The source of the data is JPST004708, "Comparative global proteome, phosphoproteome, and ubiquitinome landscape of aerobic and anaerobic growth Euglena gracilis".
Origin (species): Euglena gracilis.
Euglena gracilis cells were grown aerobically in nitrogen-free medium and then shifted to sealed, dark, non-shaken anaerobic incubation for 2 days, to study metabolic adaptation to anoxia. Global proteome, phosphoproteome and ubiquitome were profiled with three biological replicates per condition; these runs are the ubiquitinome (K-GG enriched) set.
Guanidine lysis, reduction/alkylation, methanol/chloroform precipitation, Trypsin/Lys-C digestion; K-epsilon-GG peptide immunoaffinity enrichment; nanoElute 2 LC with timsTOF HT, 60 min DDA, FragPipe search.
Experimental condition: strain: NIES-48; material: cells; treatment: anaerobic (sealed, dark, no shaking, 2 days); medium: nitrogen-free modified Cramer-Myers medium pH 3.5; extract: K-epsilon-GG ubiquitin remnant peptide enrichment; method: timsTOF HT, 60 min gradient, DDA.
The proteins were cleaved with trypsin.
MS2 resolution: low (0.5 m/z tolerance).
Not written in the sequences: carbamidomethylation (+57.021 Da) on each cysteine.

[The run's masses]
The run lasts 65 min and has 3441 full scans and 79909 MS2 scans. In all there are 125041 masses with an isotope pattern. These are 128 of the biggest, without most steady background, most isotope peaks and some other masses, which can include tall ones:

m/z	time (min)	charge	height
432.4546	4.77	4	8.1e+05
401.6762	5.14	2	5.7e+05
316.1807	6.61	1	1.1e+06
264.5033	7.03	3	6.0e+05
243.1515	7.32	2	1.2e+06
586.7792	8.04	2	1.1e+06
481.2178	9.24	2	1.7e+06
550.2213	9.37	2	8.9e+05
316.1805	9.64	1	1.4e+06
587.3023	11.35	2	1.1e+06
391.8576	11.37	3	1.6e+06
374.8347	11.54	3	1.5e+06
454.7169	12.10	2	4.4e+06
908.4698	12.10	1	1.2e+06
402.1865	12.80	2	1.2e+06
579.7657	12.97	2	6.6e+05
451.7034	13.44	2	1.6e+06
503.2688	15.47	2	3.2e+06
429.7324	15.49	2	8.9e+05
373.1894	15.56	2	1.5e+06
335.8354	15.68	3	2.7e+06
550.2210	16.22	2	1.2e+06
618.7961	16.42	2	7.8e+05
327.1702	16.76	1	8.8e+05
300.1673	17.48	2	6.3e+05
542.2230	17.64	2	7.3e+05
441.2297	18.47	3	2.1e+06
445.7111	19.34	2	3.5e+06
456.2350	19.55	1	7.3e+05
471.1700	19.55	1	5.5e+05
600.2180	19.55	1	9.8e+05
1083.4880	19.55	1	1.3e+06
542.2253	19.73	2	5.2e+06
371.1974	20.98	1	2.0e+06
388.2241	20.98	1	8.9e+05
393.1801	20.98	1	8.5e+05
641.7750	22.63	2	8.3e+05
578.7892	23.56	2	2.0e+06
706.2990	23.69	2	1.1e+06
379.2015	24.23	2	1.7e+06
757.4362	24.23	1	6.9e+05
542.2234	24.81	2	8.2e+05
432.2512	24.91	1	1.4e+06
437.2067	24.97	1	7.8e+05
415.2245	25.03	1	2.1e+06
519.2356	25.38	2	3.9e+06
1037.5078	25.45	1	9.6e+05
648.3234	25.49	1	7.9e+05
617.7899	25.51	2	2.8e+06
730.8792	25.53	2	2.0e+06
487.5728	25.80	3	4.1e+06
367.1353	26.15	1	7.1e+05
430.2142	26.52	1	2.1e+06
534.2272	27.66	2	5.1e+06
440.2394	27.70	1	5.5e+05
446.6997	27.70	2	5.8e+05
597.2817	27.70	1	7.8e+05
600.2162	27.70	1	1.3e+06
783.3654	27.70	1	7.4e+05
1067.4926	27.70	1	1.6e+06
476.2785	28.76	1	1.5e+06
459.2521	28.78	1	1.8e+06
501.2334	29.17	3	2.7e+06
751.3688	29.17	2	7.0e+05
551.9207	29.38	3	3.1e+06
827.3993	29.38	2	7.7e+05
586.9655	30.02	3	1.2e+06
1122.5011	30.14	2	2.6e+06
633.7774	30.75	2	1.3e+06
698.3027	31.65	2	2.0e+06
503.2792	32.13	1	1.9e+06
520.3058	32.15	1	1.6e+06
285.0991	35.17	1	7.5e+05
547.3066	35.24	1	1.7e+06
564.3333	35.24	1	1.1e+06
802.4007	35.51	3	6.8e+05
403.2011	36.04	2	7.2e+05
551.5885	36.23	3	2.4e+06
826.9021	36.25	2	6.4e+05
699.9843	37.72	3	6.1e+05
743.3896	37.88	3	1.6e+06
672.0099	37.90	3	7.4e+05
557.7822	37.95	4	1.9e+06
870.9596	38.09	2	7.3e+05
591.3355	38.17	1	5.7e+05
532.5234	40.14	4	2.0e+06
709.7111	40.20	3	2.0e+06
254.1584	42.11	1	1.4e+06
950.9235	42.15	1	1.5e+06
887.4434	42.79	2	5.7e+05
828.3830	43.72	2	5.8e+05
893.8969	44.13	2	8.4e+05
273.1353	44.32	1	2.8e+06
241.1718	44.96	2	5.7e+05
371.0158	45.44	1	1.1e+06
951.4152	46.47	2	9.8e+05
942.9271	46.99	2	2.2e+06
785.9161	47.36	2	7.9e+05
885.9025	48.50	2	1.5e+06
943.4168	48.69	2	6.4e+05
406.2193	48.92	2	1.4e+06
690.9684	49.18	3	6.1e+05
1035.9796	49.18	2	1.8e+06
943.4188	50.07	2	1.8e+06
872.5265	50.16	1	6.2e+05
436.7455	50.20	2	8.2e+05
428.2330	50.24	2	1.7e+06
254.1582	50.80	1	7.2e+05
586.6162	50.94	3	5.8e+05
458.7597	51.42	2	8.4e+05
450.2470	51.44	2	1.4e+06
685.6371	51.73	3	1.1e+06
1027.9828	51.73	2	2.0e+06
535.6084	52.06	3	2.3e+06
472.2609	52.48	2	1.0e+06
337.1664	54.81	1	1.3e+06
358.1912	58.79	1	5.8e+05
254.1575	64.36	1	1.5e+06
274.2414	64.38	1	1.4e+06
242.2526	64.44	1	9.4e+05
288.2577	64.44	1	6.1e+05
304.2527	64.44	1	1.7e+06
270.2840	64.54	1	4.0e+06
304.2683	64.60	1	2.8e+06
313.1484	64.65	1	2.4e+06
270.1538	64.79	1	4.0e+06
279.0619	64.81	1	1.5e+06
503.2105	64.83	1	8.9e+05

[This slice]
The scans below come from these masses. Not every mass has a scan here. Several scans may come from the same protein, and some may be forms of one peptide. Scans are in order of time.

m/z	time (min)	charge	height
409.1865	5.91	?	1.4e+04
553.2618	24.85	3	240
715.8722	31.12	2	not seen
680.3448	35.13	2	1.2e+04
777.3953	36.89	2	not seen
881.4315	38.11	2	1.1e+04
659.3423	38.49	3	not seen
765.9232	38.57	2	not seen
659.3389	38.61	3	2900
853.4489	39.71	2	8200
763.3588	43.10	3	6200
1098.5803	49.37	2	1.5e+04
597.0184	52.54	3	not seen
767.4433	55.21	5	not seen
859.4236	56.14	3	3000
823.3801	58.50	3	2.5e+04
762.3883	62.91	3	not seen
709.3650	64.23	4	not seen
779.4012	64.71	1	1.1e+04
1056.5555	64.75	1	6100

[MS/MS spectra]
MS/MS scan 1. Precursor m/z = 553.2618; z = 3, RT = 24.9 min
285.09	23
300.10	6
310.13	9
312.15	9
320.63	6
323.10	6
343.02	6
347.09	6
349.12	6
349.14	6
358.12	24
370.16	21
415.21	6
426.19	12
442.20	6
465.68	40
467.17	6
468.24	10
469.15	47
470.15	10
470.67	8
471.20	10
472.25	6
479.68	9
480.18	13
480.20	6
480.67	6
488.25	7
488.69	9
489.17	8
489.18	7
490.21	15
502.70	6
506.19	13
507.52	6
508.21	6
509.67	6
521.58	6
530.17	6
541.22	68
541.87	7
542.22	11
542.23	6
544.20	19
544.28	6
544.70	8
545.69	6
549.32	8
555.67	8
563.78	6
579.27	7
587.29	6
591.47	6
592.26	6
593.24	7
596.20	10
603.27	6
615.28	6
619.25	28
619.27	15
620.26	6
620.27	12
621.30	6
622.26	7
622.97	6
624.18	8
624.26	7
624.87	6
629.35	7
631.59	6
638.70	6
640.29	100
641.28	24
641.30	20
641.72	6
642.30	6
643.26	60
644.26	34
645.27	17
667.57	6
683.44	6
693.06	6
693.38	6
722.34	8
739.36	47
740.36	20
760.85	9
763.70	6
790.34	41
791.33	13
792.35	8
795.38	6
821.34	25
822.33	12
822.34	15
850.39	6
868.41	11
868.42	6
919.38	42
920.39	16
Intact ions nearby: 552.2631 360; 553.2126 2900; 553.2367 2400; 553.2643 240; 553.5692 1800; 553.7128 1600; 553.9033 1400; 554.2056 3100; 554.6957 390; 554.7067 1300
Interpretation: HGYIGDFEVVDNHR
P(correct): 99%
Source protein: 40S small subunit ribosomal protein uS8 (A0A7L5NWM3, Euglena gracilis)
What each peak is: 312.15 [y2], 358.12 [b3], 370.16 [y6^2+], 426.19 [y3], 471.20 [b4], 541.22 [y4], 622.26 [y5-18], 640.29 [y5], 641.28 [y5 isotope], 643.26 [b6], 722.34 [y6-17], 739.36 [y6], 740.36 [y6 isotope], 760.85 [y13^2+], 790.34 [b7], 791.33 [b7 isotope], 868.41 [y7], 919.38 [b8], 920.39 [b8 isotope]

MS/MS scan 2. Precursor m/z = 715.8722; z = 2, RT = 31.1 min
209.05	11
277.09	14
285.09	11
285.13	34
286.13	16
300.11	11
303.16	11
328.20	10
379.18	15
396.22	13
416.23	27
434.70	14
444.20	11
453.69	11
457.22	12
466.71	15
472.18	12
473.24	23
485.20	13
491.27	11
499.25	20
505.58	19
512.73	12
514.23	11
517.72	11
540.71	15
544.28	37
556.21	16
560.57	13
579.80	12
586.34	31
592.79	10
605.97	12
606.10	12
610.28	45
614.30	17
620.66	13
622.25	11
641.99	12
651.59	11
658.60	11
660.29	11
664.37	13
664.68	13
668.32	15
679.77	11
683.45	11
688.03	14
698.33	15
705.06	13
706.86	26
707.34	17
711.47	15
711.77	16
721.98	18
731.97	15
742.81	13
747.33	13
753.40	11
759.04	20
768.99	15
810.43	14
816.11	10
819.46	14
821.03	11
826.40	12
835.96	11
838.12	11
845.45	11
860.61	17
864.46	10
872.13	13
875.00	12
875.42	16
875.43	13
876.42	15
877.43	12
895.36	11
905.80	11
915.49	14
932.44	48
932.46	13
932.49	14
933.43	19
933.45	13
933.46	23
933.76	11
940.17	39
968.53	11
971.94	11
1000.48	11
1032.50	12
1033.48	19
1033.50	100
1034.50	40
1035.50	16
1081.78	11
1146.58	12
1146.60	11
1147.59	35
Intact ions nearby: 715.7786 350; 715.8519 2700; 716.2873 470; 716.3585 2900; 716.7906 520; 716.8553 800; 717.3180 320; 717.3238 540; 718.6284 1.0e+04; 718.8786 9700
Interpretation: ANVLTGCEGILQR
P(correct): 99%
Source protein: Aldo/keto reductase (Q27SQ2, Euglena gracilis)
What each peak is: 285.13 [b3], 303.16 [y2], 416.23 [y3], 499.25 [b5], 556.21 [b6], 586.34 [y5], 698.33 [b7-18 or y6-17], 706.86 [prec-18^2+], 845.45 [b8], 875.42 [y7], 932.44 [y8], 1033.50 [y9], 1034.50 [y9 isotope], 1146.58 [y10]

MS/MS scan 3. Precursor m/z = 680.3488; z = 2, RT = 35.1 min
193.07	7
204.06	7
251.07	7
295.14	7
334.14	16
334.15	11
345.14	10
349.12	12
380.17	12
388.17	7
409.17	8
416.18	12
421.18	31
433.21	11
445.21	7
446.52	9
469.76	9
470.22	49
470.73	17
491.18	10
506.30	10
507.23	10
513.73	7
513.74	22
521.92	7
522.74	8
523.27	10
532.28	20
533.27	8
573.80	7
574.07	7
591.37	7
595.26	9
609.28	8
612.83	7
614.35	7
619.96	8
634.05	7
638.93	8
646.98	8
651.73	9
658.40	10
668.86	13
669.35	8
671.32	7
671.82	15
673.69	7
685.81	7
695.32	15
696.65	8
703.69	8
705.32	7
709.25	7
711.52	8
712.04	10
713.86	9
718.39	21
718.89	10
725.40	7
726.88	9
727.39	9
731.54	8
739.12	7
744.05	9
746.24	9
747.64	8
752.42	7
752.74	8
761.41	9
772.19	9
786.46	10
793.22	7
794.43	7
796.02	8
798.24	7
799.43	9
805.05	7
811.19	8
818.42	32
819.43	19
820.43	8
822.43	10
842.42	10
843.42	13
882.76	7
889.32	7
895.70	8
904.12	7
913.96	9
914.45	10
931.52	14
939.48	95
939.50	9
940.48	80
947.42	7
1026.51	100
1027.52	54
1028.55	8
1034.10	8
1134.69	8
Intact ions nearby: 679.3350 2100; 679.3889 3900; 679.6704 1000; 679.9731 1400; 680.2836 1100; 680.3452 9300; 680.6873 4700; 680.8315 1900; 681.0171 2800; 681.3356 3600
Interpretation: GYISPYFVTNAK
P(correct): 98%
Source protein: Chaperonin CPN60, mitochondrial (HSP60, Q39727, Euglena gracilis)
What each peak is: 193.07 [a2], 334.14 [b3], 416.18 [y4-17], 421.18 [b4], 433.21 [y4], 470.22 [y8^2+], 513.74 [y9^2+], 532.28 [y5], 533.27 [y5 isotope], 671.32 [prec-18^2+], 842.42 [y7], 939.48 [y8], 1026.51 [y9], 1027.52 [y9 isotope]

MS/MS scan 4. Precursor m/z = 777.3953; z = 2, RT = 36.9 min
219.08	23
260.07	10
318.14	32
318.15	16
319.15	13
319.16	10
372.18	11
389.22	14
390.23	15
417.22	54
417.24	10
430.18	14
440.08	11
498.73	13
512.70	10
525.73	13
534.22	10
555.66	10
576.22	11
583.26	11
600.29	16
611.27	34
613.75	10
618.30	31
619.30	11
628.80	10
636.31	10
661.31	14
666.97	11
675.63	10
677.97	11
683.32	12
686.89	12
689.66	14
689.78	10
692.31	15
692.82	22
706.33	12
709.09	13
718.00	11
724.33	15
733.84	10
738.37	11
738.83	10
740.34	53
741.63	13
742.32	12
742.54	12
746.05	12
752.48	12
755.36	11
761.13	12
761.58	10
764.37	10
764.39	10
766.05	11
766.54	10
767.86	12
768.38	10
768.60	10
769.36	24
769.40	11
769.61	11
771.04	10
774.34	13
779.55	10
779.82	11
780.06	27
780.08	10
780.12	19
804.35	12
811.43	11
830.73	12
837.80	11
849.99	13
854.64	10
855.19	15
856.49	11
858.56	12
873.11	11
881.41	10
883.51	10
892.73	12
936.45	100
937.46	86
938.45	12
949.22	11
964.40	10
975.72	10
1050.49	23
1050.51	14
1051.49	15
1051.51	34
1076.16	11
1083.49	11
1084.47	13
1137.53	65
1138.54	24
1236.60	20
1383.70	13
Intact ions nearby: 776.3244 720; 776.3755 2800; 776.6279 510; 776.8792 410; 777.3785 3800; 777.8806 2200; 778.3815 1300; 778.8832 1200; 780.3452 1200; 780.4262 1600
Interpretation: VAFVSNPVETSFEK
P(correct): 99%
Source protein: Photosystem I P700 chlorophyll a apoprotein A1 (psaA, P19430, Euglena gracilis)
What each peak is: 318.14 [b3], 389.22 [a4], 417.22 [b4], 525.73 [y9^2+], 600.29 [b6-18], 611.27 [y5], 618.30 [b6], 619.30 [b6 isotope], 692.31 [y12^2+], 740.34 [y6], 768.60 [prec-18^2+], 936.45 [y8], 1050.49 [y9], 1137.53 [y10], 1138.54 [y10 isotope], 1236.60 [y11], 1383.70 [y12]

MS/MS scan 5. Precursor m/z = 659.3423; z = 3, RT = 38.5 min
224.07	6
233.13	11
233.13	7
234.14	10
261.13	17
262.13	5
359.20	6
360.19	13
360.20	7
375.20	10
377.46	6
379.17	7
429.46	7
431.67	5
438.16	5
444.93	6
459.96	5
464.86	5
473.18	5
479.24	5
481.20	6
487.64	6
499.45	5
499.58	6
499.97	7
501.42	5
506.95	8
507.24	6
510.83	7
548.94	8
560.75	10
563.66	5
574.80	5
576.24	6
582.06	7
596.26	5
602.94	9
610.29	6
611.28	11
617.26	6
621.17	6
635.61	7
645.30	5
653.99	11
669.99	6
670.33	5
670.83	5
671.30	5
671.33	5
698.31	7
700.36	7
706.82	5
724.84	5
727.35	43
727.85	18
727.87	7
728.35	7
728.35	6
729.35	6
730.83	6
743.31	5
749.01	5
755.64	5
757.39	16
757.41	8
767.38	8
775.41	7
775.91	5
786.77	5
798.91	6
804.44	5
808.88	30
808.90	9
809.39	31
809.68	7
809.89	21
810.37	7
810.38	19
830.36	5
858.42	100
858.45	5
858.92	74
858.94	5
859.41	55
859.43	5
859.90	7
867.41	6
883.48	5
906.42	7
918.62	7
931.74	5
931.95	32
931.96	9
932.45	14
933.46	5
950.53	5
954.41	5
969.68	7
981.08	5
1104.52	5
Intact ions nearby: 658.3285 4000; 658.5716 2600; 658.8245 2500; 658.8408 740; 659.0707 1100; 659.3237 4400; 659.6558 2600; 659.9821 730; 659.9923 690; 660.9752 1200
Interpretation: LFVYDNRPDVPGVELDK
P(correct): 99%
Source protein: Aldo/keto reductase (Q27SQ2, Euglena gracilis)
What each peak is: 233.13 [a2], 261.13 [b2], 360.19 [b3], 375.20 [y3], 560.75 [b9^2+], 727.35 [y13^2+], 757.39 [y7], 809.39 [y14^2+], 858.92 [y15^2+], 931.95 [y16^2+]

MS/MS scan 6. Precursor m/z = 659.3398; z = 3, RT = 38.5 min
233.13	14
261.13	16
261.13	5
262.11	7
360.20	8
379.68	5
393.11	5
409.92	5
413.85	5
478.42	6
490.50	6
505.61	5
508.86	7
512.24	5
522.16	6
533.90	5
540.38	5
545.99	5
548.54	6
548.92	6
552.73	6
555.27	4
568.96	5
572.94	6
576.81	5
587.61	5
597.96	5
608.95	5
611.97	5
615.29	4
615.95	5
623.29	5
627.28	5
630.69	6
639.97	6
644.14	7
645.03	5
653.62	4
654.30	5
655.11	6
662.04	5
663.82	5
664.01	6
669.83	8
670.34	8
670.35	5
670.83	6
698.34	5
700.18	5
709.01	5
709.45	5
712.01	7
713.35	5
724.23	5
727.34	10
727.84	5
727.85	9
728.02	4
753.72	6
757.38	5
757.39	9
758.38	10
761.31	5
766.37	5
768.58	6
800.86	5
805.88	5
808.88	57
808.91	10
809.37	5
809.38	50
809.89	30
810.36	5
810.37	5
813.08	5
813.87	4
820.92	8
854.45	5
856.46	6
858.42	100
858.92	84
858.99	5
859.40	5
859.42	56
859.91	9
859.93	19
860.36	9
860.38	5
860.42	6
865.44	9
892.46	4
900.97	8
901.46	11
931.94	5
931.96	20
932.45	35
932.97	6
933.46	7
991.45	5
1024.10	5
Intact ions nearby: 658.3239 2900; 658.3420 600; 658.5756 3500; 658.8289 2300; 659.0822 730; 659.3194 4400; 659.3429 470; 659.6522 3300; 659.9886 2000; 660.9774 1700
Same precursor as scan 5 and at about the same time. Shared peaks include that scan's b2, b3, y7, y13^2+ and y15^2+.
Interpretation: LFVYDNRPDVPGVELDK
P(correct): 98%
Source protein: Aldo/keto reductase (Q27SQ2, Euglena gracilis)
What each peak is: 233.13 [a2], 261.13 [b2], 360.20 [b3], 670.34 [y12^2+], 727.34 [y13^2+], 757.39 [y7], 808.88 [y14^2+], 856.46 [y8], 858.92 [y15^2+], 932.45 [y16^2+]

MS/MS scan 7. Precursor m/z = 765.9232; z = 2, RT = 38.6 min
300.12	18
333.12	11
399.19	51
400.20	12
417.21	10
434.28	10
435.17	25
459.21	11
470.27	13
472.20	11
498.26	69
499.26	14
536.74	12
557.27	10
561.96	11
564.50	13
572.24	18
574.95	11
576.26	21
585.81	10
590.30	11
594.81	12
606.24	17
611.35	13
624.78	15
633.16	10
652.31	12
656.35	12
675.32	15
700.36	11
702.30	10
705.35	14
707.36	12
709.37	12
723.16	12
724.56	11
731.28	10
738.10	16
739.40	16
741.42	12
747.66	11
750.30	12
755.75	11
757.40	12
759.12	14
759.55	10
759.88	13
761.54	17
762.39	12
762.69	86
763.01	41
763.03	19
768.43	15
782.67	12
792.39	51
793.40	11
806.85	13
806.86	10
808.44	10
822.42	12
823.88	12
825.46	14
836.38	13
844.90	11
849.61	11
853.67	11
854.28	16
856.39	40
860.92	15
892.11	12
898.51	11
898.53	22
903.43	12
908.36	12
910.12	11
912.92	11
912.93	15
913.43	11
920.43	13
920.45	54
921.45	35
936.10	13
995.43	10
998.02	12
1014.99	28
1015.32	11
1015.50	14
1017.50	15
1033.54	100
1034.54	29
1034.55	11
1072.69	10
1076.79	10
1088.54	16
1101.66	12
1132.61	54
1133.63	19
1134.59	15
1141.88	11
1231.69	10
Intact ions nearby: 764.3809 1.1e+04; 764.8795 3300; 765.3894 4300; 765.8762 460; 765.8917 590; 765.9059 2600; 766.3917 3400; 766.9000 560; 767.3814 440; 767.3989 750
Interpretation: AVEVVLQSLTEQSK
P(correct): 90%
Source protein: Chaperonin CPN60, mitochondrial (HSP60, Q39727, Euglena gracilis)
What each peak is: 300.12 [b3], 399.19 [b4], 400.20 [b4 isotope], 470.27 [a5], 498.26 [b5], 499.26 [b5 isotope], 611.35 [b6], 705.35 [y6], 739.40 [b7], 792.39 [y7], 793.40 [y7 isotope], 808.44 [b8-18], 903.43 [y8-17], 920.45 [y8], 921.45 [y8 isotope], 1015.50 [y9-18], 1033.54 [y9], 1034.54 [y9 isotope], 1132.61 [y10], 1133.63 [y10 isotope], 1231.69 [y11]

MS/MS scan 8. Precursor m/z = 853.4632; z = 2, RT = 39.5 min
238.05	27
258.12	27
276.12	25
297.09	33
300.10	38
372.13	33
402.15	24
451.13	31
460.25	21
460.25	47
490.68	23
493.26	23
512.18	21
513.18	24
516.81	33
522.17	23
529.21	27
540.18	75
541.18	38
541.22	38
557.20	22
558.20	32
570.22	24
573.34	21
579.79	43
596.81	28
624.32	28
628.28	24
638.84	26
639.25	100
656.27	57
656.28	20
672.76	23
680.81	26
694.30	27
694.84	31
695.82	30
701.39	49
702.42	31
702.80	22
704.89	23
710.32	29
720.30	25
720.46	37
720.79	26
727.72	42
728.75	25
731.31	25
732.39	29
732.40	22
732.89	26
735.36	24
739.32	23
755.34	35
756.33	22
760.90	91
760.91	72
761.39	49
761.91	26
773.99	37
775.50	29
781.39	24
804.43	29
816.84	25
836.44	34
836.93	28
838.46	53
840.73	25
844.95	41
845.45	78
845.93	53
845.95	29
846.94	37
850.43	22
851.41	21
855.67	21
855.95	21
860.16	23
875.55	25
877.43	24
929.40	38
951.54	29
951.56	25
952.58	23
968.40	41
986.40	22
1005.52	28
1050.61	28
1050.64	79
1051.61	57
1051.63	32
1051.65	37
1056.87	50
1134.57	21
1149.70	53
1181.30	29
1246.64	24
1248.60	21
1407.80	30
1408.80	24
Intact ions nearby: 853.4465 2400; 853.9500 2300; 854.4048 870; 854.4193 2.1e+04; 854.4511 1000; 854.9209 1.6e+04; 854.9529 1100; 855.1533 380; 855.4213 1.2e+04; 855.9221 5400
Interpretation: NAGGEGAVVIHQLLAEK
P(correct): 99%
Source protein: Chaperonin CPN60, mitochondrial (HSP60, Q39727, Euglena gracilis)
What each peak is: 258.12 [y2-18], 276.12 [y2], 300.10 [b4], 460.25 [y4], 529.21 [a7], 540.18 [b7-17], 557.20 [b7], 573.34 [y5], 628.28 [a8], 639.25 [b8-17 or y12^2+], 656.27 [b8], 701.39 [y6], 732.39 [y14^2+], 755.34 [b9], 756.33 [b9 isotope], 760.90 [y15^2+], 838.46 [y7], 850.43 [b10-18], 951.54 [y8], 1005.52 [b11], 1050.64 [y9], 1051.61 [y9 isotope], 1149.70 [y10], 1246.64 [b13]

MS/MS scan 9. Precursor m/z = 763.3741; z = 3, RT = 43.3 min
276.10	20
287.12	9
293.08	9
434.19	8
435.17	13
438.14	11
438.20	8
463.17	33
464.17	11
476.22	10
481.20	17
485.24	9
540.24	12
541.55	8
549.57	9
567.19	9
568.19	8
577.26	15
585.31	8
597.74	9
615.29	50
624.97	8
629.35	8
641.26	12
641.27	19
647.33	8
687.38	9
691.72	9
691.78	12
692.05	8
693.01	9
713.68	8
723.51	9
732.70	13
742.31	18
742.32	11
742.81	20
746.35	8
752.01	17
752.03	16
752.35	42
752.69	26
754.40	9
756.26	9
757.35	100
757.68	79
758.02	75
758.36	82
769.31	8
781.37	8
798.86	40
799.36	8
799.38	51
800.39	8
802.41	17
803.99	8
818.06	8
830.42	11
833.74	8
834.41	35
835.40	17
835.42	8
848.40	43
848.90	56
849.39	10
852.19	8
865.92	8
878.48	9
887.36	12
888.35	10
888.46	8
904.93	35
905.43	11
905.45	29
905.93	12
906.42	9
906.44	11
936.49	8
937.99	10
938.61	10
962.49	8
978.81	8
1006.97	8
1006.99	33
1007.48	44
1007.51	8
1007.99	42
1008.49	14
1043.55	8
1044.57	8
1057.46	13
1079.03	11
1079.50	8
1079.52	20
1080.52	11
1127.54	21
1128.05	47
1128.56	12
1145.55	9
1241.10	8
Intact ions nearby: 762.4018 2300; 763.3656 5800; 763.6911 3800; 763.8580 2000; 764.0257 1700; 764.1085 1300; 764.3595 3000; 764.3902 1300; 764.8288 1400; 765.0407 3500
Interpretation: QFGFIVLTTSHGIMDHEEAR
P(correct): 99%
Source protein: 40S small subunit ribosomal protein uS8 (A0A7L5NWM3, Euglena gracilis)
What each peak is: 276.10 [b2], 463.17 [b4-17], 464.17 [b4-17 isotope], 641.26 [y5 or y11^2+], 691.78 [y12^2+], 742.31 [y13^2+], 756.26 [y6], 757.35 [prec-18^3+], 798.86 [y14^2+], 848.90 [y15^2+], 887.36 [y7], 904.93 [y16^2+], 978.81 [y17^2+], 1006.99 [y18^2+], 1007.51 [b9], 1057.46 [y9]

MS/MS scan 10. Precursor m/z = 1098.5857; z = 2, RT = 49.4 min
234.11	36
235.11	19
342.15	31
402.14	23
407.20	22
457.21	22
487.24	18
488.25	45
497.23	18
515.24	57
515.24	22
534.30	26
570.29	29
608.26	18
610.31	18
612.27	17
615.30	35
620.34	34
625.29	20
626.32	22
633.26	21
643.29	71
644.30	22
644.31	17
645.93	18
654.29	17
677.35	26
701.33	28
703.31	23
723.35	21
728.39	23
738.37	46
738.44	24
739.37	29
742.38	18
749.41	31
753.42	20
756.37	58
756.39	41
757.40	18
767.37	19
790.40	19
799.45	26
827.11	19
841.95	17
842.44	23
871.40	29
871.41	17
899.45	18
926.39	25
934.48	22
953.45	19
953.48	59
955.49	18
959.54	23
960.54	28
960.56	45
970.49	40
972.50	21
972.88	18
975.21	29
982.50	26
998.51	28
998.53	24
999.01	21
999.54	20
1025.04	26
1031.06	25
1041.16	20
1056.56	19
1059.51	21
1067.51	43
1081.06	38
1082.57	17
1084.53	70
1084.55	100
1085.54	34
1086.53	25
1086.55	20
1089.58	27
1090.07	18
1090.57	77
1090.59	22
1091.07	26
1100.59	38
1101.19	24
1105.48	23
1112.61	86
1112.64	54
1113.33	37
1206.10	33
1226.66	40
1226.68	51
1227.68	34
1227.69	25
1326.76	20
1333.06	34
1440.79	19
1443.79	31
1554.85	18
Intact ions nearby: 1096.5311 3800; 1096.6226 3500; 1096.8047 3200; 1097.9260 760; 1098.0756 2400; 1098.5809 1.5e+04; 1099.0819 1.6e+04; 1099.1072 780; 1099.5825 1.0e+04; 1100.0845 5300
Interpretation: SLAGWQLDVNPGPIAGSSLVSK
P(correct): 99%
Source protein: 60S large subunit ribosomal protein eL14 (A0A7L5NVK4, Euglena gracilis)
What each peak is: 234.11 [y2], 487.24 [a5], 497.23 [b5-18], 515.24 [b5], 615.30 [a6], 620.34 [y6], 625.29 [b6-18], 626.32 [b6-17], 643.29 [b6], 644.30 [b6 isotope], 677.35 [y7], 728.39 [a7], 738.37 [b7-18], 756.37 [b7], 871.40 [b8], 934.48 [y18^2+], 953.48 [b9-17], 970.49 [b9], 998.51 [y11-17 or y20^2+], 1056.56 [a10], 1067.51 [b10-17], 1084.55 [b10], 1085.54 [b10 isotope], 1089.58 [prec-18^2+], 1090.57 [prec-17^2+], 1112.61 [y12], 1226.68 [y13], 1227.68 [y13 isotope], 1440.79 [y15]

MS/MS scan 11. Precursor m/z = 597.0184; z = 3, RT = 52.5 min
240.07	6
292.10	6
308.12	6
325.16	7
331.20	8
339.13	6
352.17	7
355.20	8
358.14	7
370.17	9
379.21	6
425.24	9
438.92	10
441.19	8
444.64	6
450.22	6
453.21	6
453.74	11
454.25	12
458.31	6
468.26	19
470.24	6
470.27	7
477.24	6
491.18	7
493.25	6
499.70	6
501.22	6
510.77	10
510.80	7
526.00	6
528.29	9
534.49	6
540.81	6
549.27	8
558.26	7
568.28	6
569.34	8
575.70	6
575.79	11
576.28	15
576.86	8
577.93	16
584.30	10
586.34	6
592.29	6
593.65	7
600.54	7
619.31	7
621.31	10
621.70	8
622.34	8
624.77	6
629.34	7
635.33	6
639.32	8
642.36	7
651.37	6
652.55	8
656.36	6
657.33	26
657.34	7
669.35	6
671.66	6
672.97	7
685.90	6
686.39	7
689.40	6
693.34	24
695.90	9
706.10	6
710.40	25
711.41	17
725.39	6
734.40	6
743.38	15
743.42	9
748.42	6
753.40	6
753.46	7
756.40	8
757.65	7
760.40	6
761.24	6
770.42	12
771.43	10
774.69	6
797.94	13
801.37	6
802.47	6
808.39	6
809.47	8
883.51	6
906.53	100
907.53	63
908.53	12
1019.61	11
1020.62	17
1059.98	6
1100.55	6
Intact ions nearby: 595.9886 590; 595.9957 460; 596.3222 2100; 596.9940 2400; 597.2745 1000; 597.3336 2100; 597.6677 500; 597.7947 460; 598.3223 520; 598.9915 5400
Interpretation: VSTIQQILPVLEHIAK
P(correct): 99%
Source protein: Chaperonin CPN60, mitochondrial (HSP60, Q39727, Euglena gracilis)
What each peak is: 331.20 [y3], 450.22 [y4-18], 454.25 [y8^2+], 468.26 [y4], 510.77 [y9^2+], 639.32 [b6-18], 657.33 [b6], 693.34 [y6-17], 710.40 [y6], 753.40 [b7-17], 770.42 [b7], 809.47 [y7], 883.51 [b8], 906.53 [y8], 907.53 [y8 isotope], 1019.61 [y9]

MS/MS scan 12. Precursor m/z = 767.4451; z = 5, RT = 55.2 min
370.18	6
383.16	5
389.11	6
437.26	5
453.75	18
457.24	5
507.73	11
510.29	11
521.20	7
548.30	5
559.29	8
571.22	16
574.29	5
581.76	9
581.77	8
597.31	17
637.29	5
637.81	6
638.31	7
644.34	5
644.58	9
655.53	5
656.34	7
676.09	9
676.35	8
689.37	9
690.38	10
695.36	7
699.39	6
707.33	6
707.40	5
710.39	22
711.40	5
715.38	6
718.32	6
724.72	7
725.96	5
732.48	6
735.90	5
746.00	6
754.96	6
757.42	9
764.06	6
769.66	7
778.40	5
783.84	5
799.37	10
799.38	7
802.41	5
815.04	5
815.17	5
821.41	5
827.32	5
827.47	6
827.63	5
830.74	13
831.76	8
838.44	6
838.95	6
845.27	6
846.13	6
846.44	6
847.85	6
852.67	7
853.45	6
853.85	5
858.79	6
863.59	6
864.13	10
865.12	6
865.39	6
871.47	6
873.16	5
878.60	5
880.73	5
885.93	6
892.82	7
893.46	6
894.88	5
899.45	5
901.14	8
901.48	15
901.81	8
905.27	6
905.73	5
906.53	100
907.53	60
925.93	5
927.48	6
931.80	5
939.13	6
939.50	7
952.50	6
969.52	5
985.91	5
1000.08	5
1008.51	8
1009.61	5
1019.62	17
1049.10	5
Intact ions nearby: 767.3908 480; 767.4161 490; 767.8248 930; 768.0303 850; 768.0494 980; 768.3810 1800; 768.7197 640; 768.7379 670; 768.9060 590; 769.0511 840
Against scan 11, the neutral mass is about 2044.16 Da heavier. Recurring here: scan 11's y6, y8, y8^2+, y9 and y9^2+.
Interpretation: TQKVEIEDAFILLCQKKVSTIQQILPVLEHIAK
P(correct): 90%
Source protein: Chaperonin CPN60, mitochondrial (HSP60, Q39727, Euglena gracilis)
What each peak is: 453.75 [y8^2+], 457.24 [b4], 507.73 [b9^2+], 510.29 [y9^2+], 581.76 [b10^2+], 597.31 [y5], 699.39 [b6], 710.39 [y6], 711.40 [y6 isotope], 901.48 [b23^3+], 906.53 [y8], 907.53 [y8 isotope], 1019.62 [y9]

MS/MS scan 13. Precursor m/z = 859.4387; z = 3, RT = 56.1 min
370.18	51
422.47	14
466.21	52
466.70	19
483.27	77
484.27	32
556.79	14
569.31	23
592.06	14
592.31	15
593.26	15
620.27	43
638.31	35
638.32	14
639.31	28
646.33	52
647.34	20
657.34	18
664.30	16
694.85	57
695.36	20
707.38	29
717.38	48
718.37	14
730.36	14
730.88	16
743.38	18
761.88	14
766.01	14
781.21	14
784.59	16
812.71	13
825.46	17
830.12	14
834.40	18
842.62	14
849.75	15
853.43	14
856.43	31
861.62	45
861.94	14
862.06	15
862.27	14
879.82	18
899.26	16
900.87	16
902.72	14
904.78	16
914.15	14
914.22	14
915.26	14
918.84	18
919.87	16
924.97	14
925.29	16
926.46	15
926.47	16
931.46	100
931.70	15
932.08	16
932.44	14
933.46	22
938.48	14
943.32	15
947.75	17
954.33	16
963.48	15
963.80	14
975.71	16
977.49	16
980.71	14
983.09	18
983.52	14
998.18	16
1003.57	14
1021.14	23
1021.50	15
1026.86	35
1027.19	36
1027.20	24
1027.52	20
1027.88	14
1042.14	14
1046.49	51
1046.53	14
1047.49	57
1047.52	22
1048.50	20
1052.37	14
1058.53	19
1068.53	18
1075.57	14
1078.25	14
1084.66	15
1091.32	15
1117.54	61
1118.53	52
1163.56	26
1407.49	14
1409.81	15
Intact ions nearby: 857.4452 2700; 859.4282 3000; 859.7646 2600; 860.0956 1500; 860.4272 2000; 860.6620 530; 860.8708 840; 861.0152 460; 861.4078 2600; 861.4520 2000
Interpretation: GGAALLYASSALAELAADPTLTEDQK
P(correct): 90%
Source protein: Chaperonin CPN60, mitochondrial (HSP60, Q39727, Euglena gracilis)
What each peak is: 370.18 [b5], 466.21 [y8^2+], 483.27 [b6], 484.27 [b6 isotope], 620.27 [y5], 638.31 [b14^2+], 646.33 [b7], 647.34 [b7 isotope], 694.85 [b15^2+], 717.38 [b8], 718.37 [b8 isotope], 730.36 [b16^2+], 766.01 [b17^2+], 834.40 [y7], 931.46 [y8], 1046.49 [y9], 1047.49 [y20^2+], 1075.57 [b12], 1117.54 [y10], 1118.53 [y10 isotope]

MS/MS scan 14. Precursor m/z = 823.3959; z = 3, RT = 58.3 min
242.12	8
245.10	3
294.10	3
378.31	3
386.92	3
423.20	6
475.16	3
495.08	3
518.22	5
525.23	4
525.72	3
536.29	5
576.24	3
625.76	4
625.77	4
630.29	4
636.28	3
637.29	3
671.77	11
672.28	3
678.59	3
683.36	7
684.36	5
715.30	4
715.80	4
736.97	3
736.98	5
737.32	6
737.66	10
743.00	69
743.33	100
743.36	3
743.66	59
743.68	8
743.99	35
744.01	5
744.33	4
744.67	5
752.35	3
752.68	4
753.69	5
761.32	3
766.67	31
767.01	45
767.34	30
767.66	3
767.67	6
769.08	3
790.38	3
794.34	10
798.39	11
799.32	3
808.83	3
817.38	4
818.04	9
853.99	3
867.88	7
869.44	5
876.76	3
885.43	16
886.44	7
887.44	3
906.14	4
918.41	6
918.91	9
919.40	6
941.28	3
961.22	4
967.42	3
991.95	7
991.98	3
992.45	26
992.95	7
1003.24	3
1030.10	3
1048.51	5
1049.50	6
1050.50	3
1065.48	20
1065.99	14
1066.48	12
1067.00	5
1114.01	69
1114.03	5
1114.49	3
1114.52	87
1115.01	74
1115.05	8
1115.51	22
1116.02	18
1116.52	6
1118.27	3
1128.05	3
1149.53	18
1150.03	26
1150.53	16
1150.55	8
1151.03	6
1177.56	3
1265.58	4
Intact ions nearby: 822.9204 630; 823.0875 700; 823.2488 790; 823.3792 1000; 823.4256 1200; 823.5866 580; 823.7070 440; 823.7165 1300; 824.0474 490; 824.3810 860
Interpretation: GLAPFFTFHWSEYSDFLTFR
P(correct): 90%
Source protein: Photosystem I P700 chlorophyll a apoprotein A1 (psaA, P19430, Euglena gracilis)
What each peak is: 242.12 [b3], 423.20 [y3], 536.29 [y4], 683.36 [y5], 743.33 [y17^3+], 767.01 [y18^3+], 794.34 [y12^2+], 798.39 [y6], 799.32 [y6 isotope], 885.43 [y7], 886.44 [y7 isotope], 918.91 [y14^2+], 992.45 [y15^2+], 1048.51 [y8], 1065.48 [y16^2+], 1114.52 [y17^2+], 1150.03 [y18^2+], 1177.56 [y9]

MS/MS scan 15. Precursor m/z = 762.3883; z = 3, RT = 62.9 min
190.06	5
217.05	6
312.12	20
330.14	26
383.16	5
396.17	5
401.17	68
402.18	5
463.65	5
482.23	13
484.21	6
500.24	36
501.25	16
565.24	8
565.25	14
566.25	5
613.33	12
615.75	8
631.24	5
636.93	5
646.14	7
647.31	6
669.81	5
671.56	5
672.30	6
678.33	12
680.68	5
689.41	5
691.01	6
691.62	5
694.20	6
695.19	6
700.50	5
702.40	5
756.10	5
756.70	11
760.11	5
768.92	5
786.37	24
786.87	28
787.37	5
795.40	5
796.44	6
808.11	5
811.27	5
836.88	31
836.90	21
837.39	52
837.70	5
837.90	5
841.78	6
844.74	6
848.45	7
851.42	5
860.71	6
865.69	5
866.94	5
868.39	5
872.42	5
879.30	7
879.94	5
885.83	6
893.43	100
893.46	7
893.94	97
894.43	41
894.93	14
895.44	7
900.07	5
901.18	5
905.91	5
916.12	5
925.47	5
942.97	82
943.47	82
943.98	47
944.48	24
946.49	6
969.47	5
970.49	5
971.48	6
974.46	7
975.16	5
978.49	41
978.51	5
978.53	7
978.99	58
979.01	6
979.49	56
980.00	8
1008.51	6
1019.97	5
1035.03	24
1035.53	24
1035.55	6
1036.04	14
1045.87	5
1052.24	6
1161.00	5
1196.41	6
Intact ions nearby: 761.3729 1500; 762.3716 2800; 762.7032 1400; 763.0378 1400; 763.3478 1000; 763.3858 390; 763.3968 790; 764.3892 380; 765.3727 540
Interpretation: DTLAVITDIIDHNWIFADGR
P(correct): 99%
Source protein: 60S large subunit ribosomal protein eL14 (A0A7L5NVK4, Euglena gracilis)
What each peak is: 217.05 [b2], 312.12 [b3-18], 330.14 [b3], 383.16 [b4-18], 401.17 [b4], 402.18 [b4 isotope], 482.23 [b5-18], 500.24 [b5], 501.25 [b5 isotope], 565.25 [y5], 566.25 [y5 isotope], 613.33 [b6], 615.75 [y10^2+], 672.30 [y11^2+], 678.33 [y6], 756.70 [prec-18^3+], 786.87 [y13^2+], 837.39 [y14^2+], 893.43 [y15^2+], 942.97 [y16^2+], 978.49 [y8], 978.99 [y17^2+], 1035.53 [y18^2+]

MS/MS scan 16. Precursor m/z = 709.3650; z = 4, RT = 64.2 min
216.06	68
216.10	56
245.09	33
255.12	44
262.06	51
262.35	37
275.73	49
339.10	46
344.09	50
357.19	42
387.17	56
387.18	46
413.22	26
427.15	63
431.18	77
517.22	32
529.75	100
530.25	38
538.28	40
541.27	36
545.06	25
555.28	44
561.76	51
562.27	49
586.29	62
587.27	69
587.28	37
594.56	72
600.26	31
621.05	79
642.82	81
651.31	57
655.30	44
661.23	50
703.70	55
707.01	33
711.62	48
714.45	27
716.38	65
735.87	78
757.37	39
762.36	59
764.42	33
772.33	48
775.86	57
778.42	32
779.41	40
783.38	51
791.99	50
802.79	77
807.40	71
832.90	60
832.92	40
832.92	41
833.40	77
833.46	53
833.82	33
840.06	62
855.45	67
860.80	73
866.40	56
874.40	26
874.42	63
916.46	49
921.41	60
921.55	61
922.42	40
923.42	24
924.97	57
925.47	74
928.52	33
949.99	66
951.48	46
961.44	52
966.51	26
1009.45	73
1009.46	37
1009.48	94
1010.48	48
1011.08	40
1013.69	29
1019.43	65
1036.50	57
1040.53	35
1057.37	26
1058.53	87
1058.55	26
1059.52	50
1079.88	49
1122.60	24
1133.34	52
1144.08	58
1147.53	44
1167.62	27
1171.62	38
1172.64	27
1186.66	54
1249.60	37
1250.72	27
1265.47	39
Interpretation: VFSAHFGQLAIIEIWLSGMFFHGAR
P(correct): 99%
Source protein: Photosystem I P700 chlorophyll a apoprotein A1 (psaA, P19430, Euglena gracilis)
What each peak is: 587.27 [y5], 642.82 [b12^2+], 711.62 [y12^2+], 716.38 [y6-18 or y19^3+], 775.86 [y13^2+], 832.90 [y14^2+], 874.42 [b8], 922.42 [y8], 923.42 [y8 isotope], 924.97 [y16^2+], 1009.48 [y9], 1010.48 [y9 isotope], 1058.53 [b10], 1122.60 [y10], 1171.62 [b11], 1172.64 [b11 isotope]

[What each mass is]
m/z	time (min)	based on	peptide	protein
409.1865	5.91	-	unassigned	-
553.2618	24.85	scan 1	HGYIGDFEVVDNHR	40S small subunit ribosomal protein uS8 (A0A7L5NWM3)
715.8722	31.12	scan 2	ANVLTGCEGILQR	Aldo/keto reductase (Q27SQ2)
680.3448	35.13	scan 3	GYISPYFVTNAK	HSP60
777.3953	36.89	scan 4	VAFVSNPVETSFEK	psaA
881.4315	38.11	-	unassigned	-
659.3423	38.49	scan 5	LFVYDNRPDVPGVELDK	Aldo/keto reductase (Q27SQ2)
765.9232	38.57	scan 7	AVEVVLQSLTEQSK	HSP60
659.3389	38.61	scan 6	LFVYDNRPDVPGVELDK	Aldo/keto reductase (Q27SQ2)
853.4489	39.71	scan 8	NAGGEGAVVIHQLLAEK	HSP60
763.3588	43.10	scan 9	QFGFIVLTTSHGIMDHEEAR	40S small subunit ribosomal protein uS8 (A0A7L5NWM3)
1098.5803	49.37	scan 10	SLAGWQLDVNPGPIAGSSLVSK	60S large subunit ribosomal protein eL14 (A0A7L5NVK4)
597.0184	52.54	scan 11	VSTIQQILPVLEHIAK	HSP60
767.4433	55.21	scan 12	TQKVEIEDAFILLCQKKVSTIQQILPVLEHIAK	HSP60
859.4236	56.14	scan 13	GGAALLYASSALAELAADPTLTEDQK	HSP60
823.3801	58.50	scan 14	GLAPFFTFHWSEYSDFLTFR	psaA
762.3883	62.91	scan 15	DTLAVITDIIDHNWIFADGR	60S large subunit ribosomal protein eL14 (A0A7L5NVK4)
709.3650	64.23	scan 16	VFSAHFGQLAIIEIWLSGMFFHGAR	psaA
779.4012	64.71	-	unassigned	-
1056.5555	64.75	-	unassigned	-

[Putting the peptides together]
- Scans 1 and 9: 2 peptides of 40S small subunit ribosomal protein uS8 (A0A7L5NWM3, Euglena gracilis). These scans cover residues 44-57 and 98-117 of its 130 residues.
- Scans 2, 5 and 6: 2 peptides of Aldo/keto reductase (Q27SQ2, Euglena gracilis). These scans cover residues 96-112 and 121-133 of its 236 residues.
- Scans 3, 7, 8, 11, 12 and 13: 6 peptides of Chaperonin CPN60, mitochondrial (HSP60, Q39727, Euglena gracilis). These scans cover residues 136-149, 211-255, 429-454 and 474-490 of its 569 residues.
- Scans 4, 14 and 16: 3 peptides of Photosystem I P700 chlorophyll a apoprotein A1 (psaA, P19430, Euglena gracilis). These scans cover residues 15-28, 73-97 and 260-279 of its 751 residues.
- Scans 10 and 15: 2 peptides of 60S large subunit ribosomal protein eL14 (A0A7L5NVK4, Euglena gracilis). These scans cover residues 24-43 and 196-217 of its 219 residues.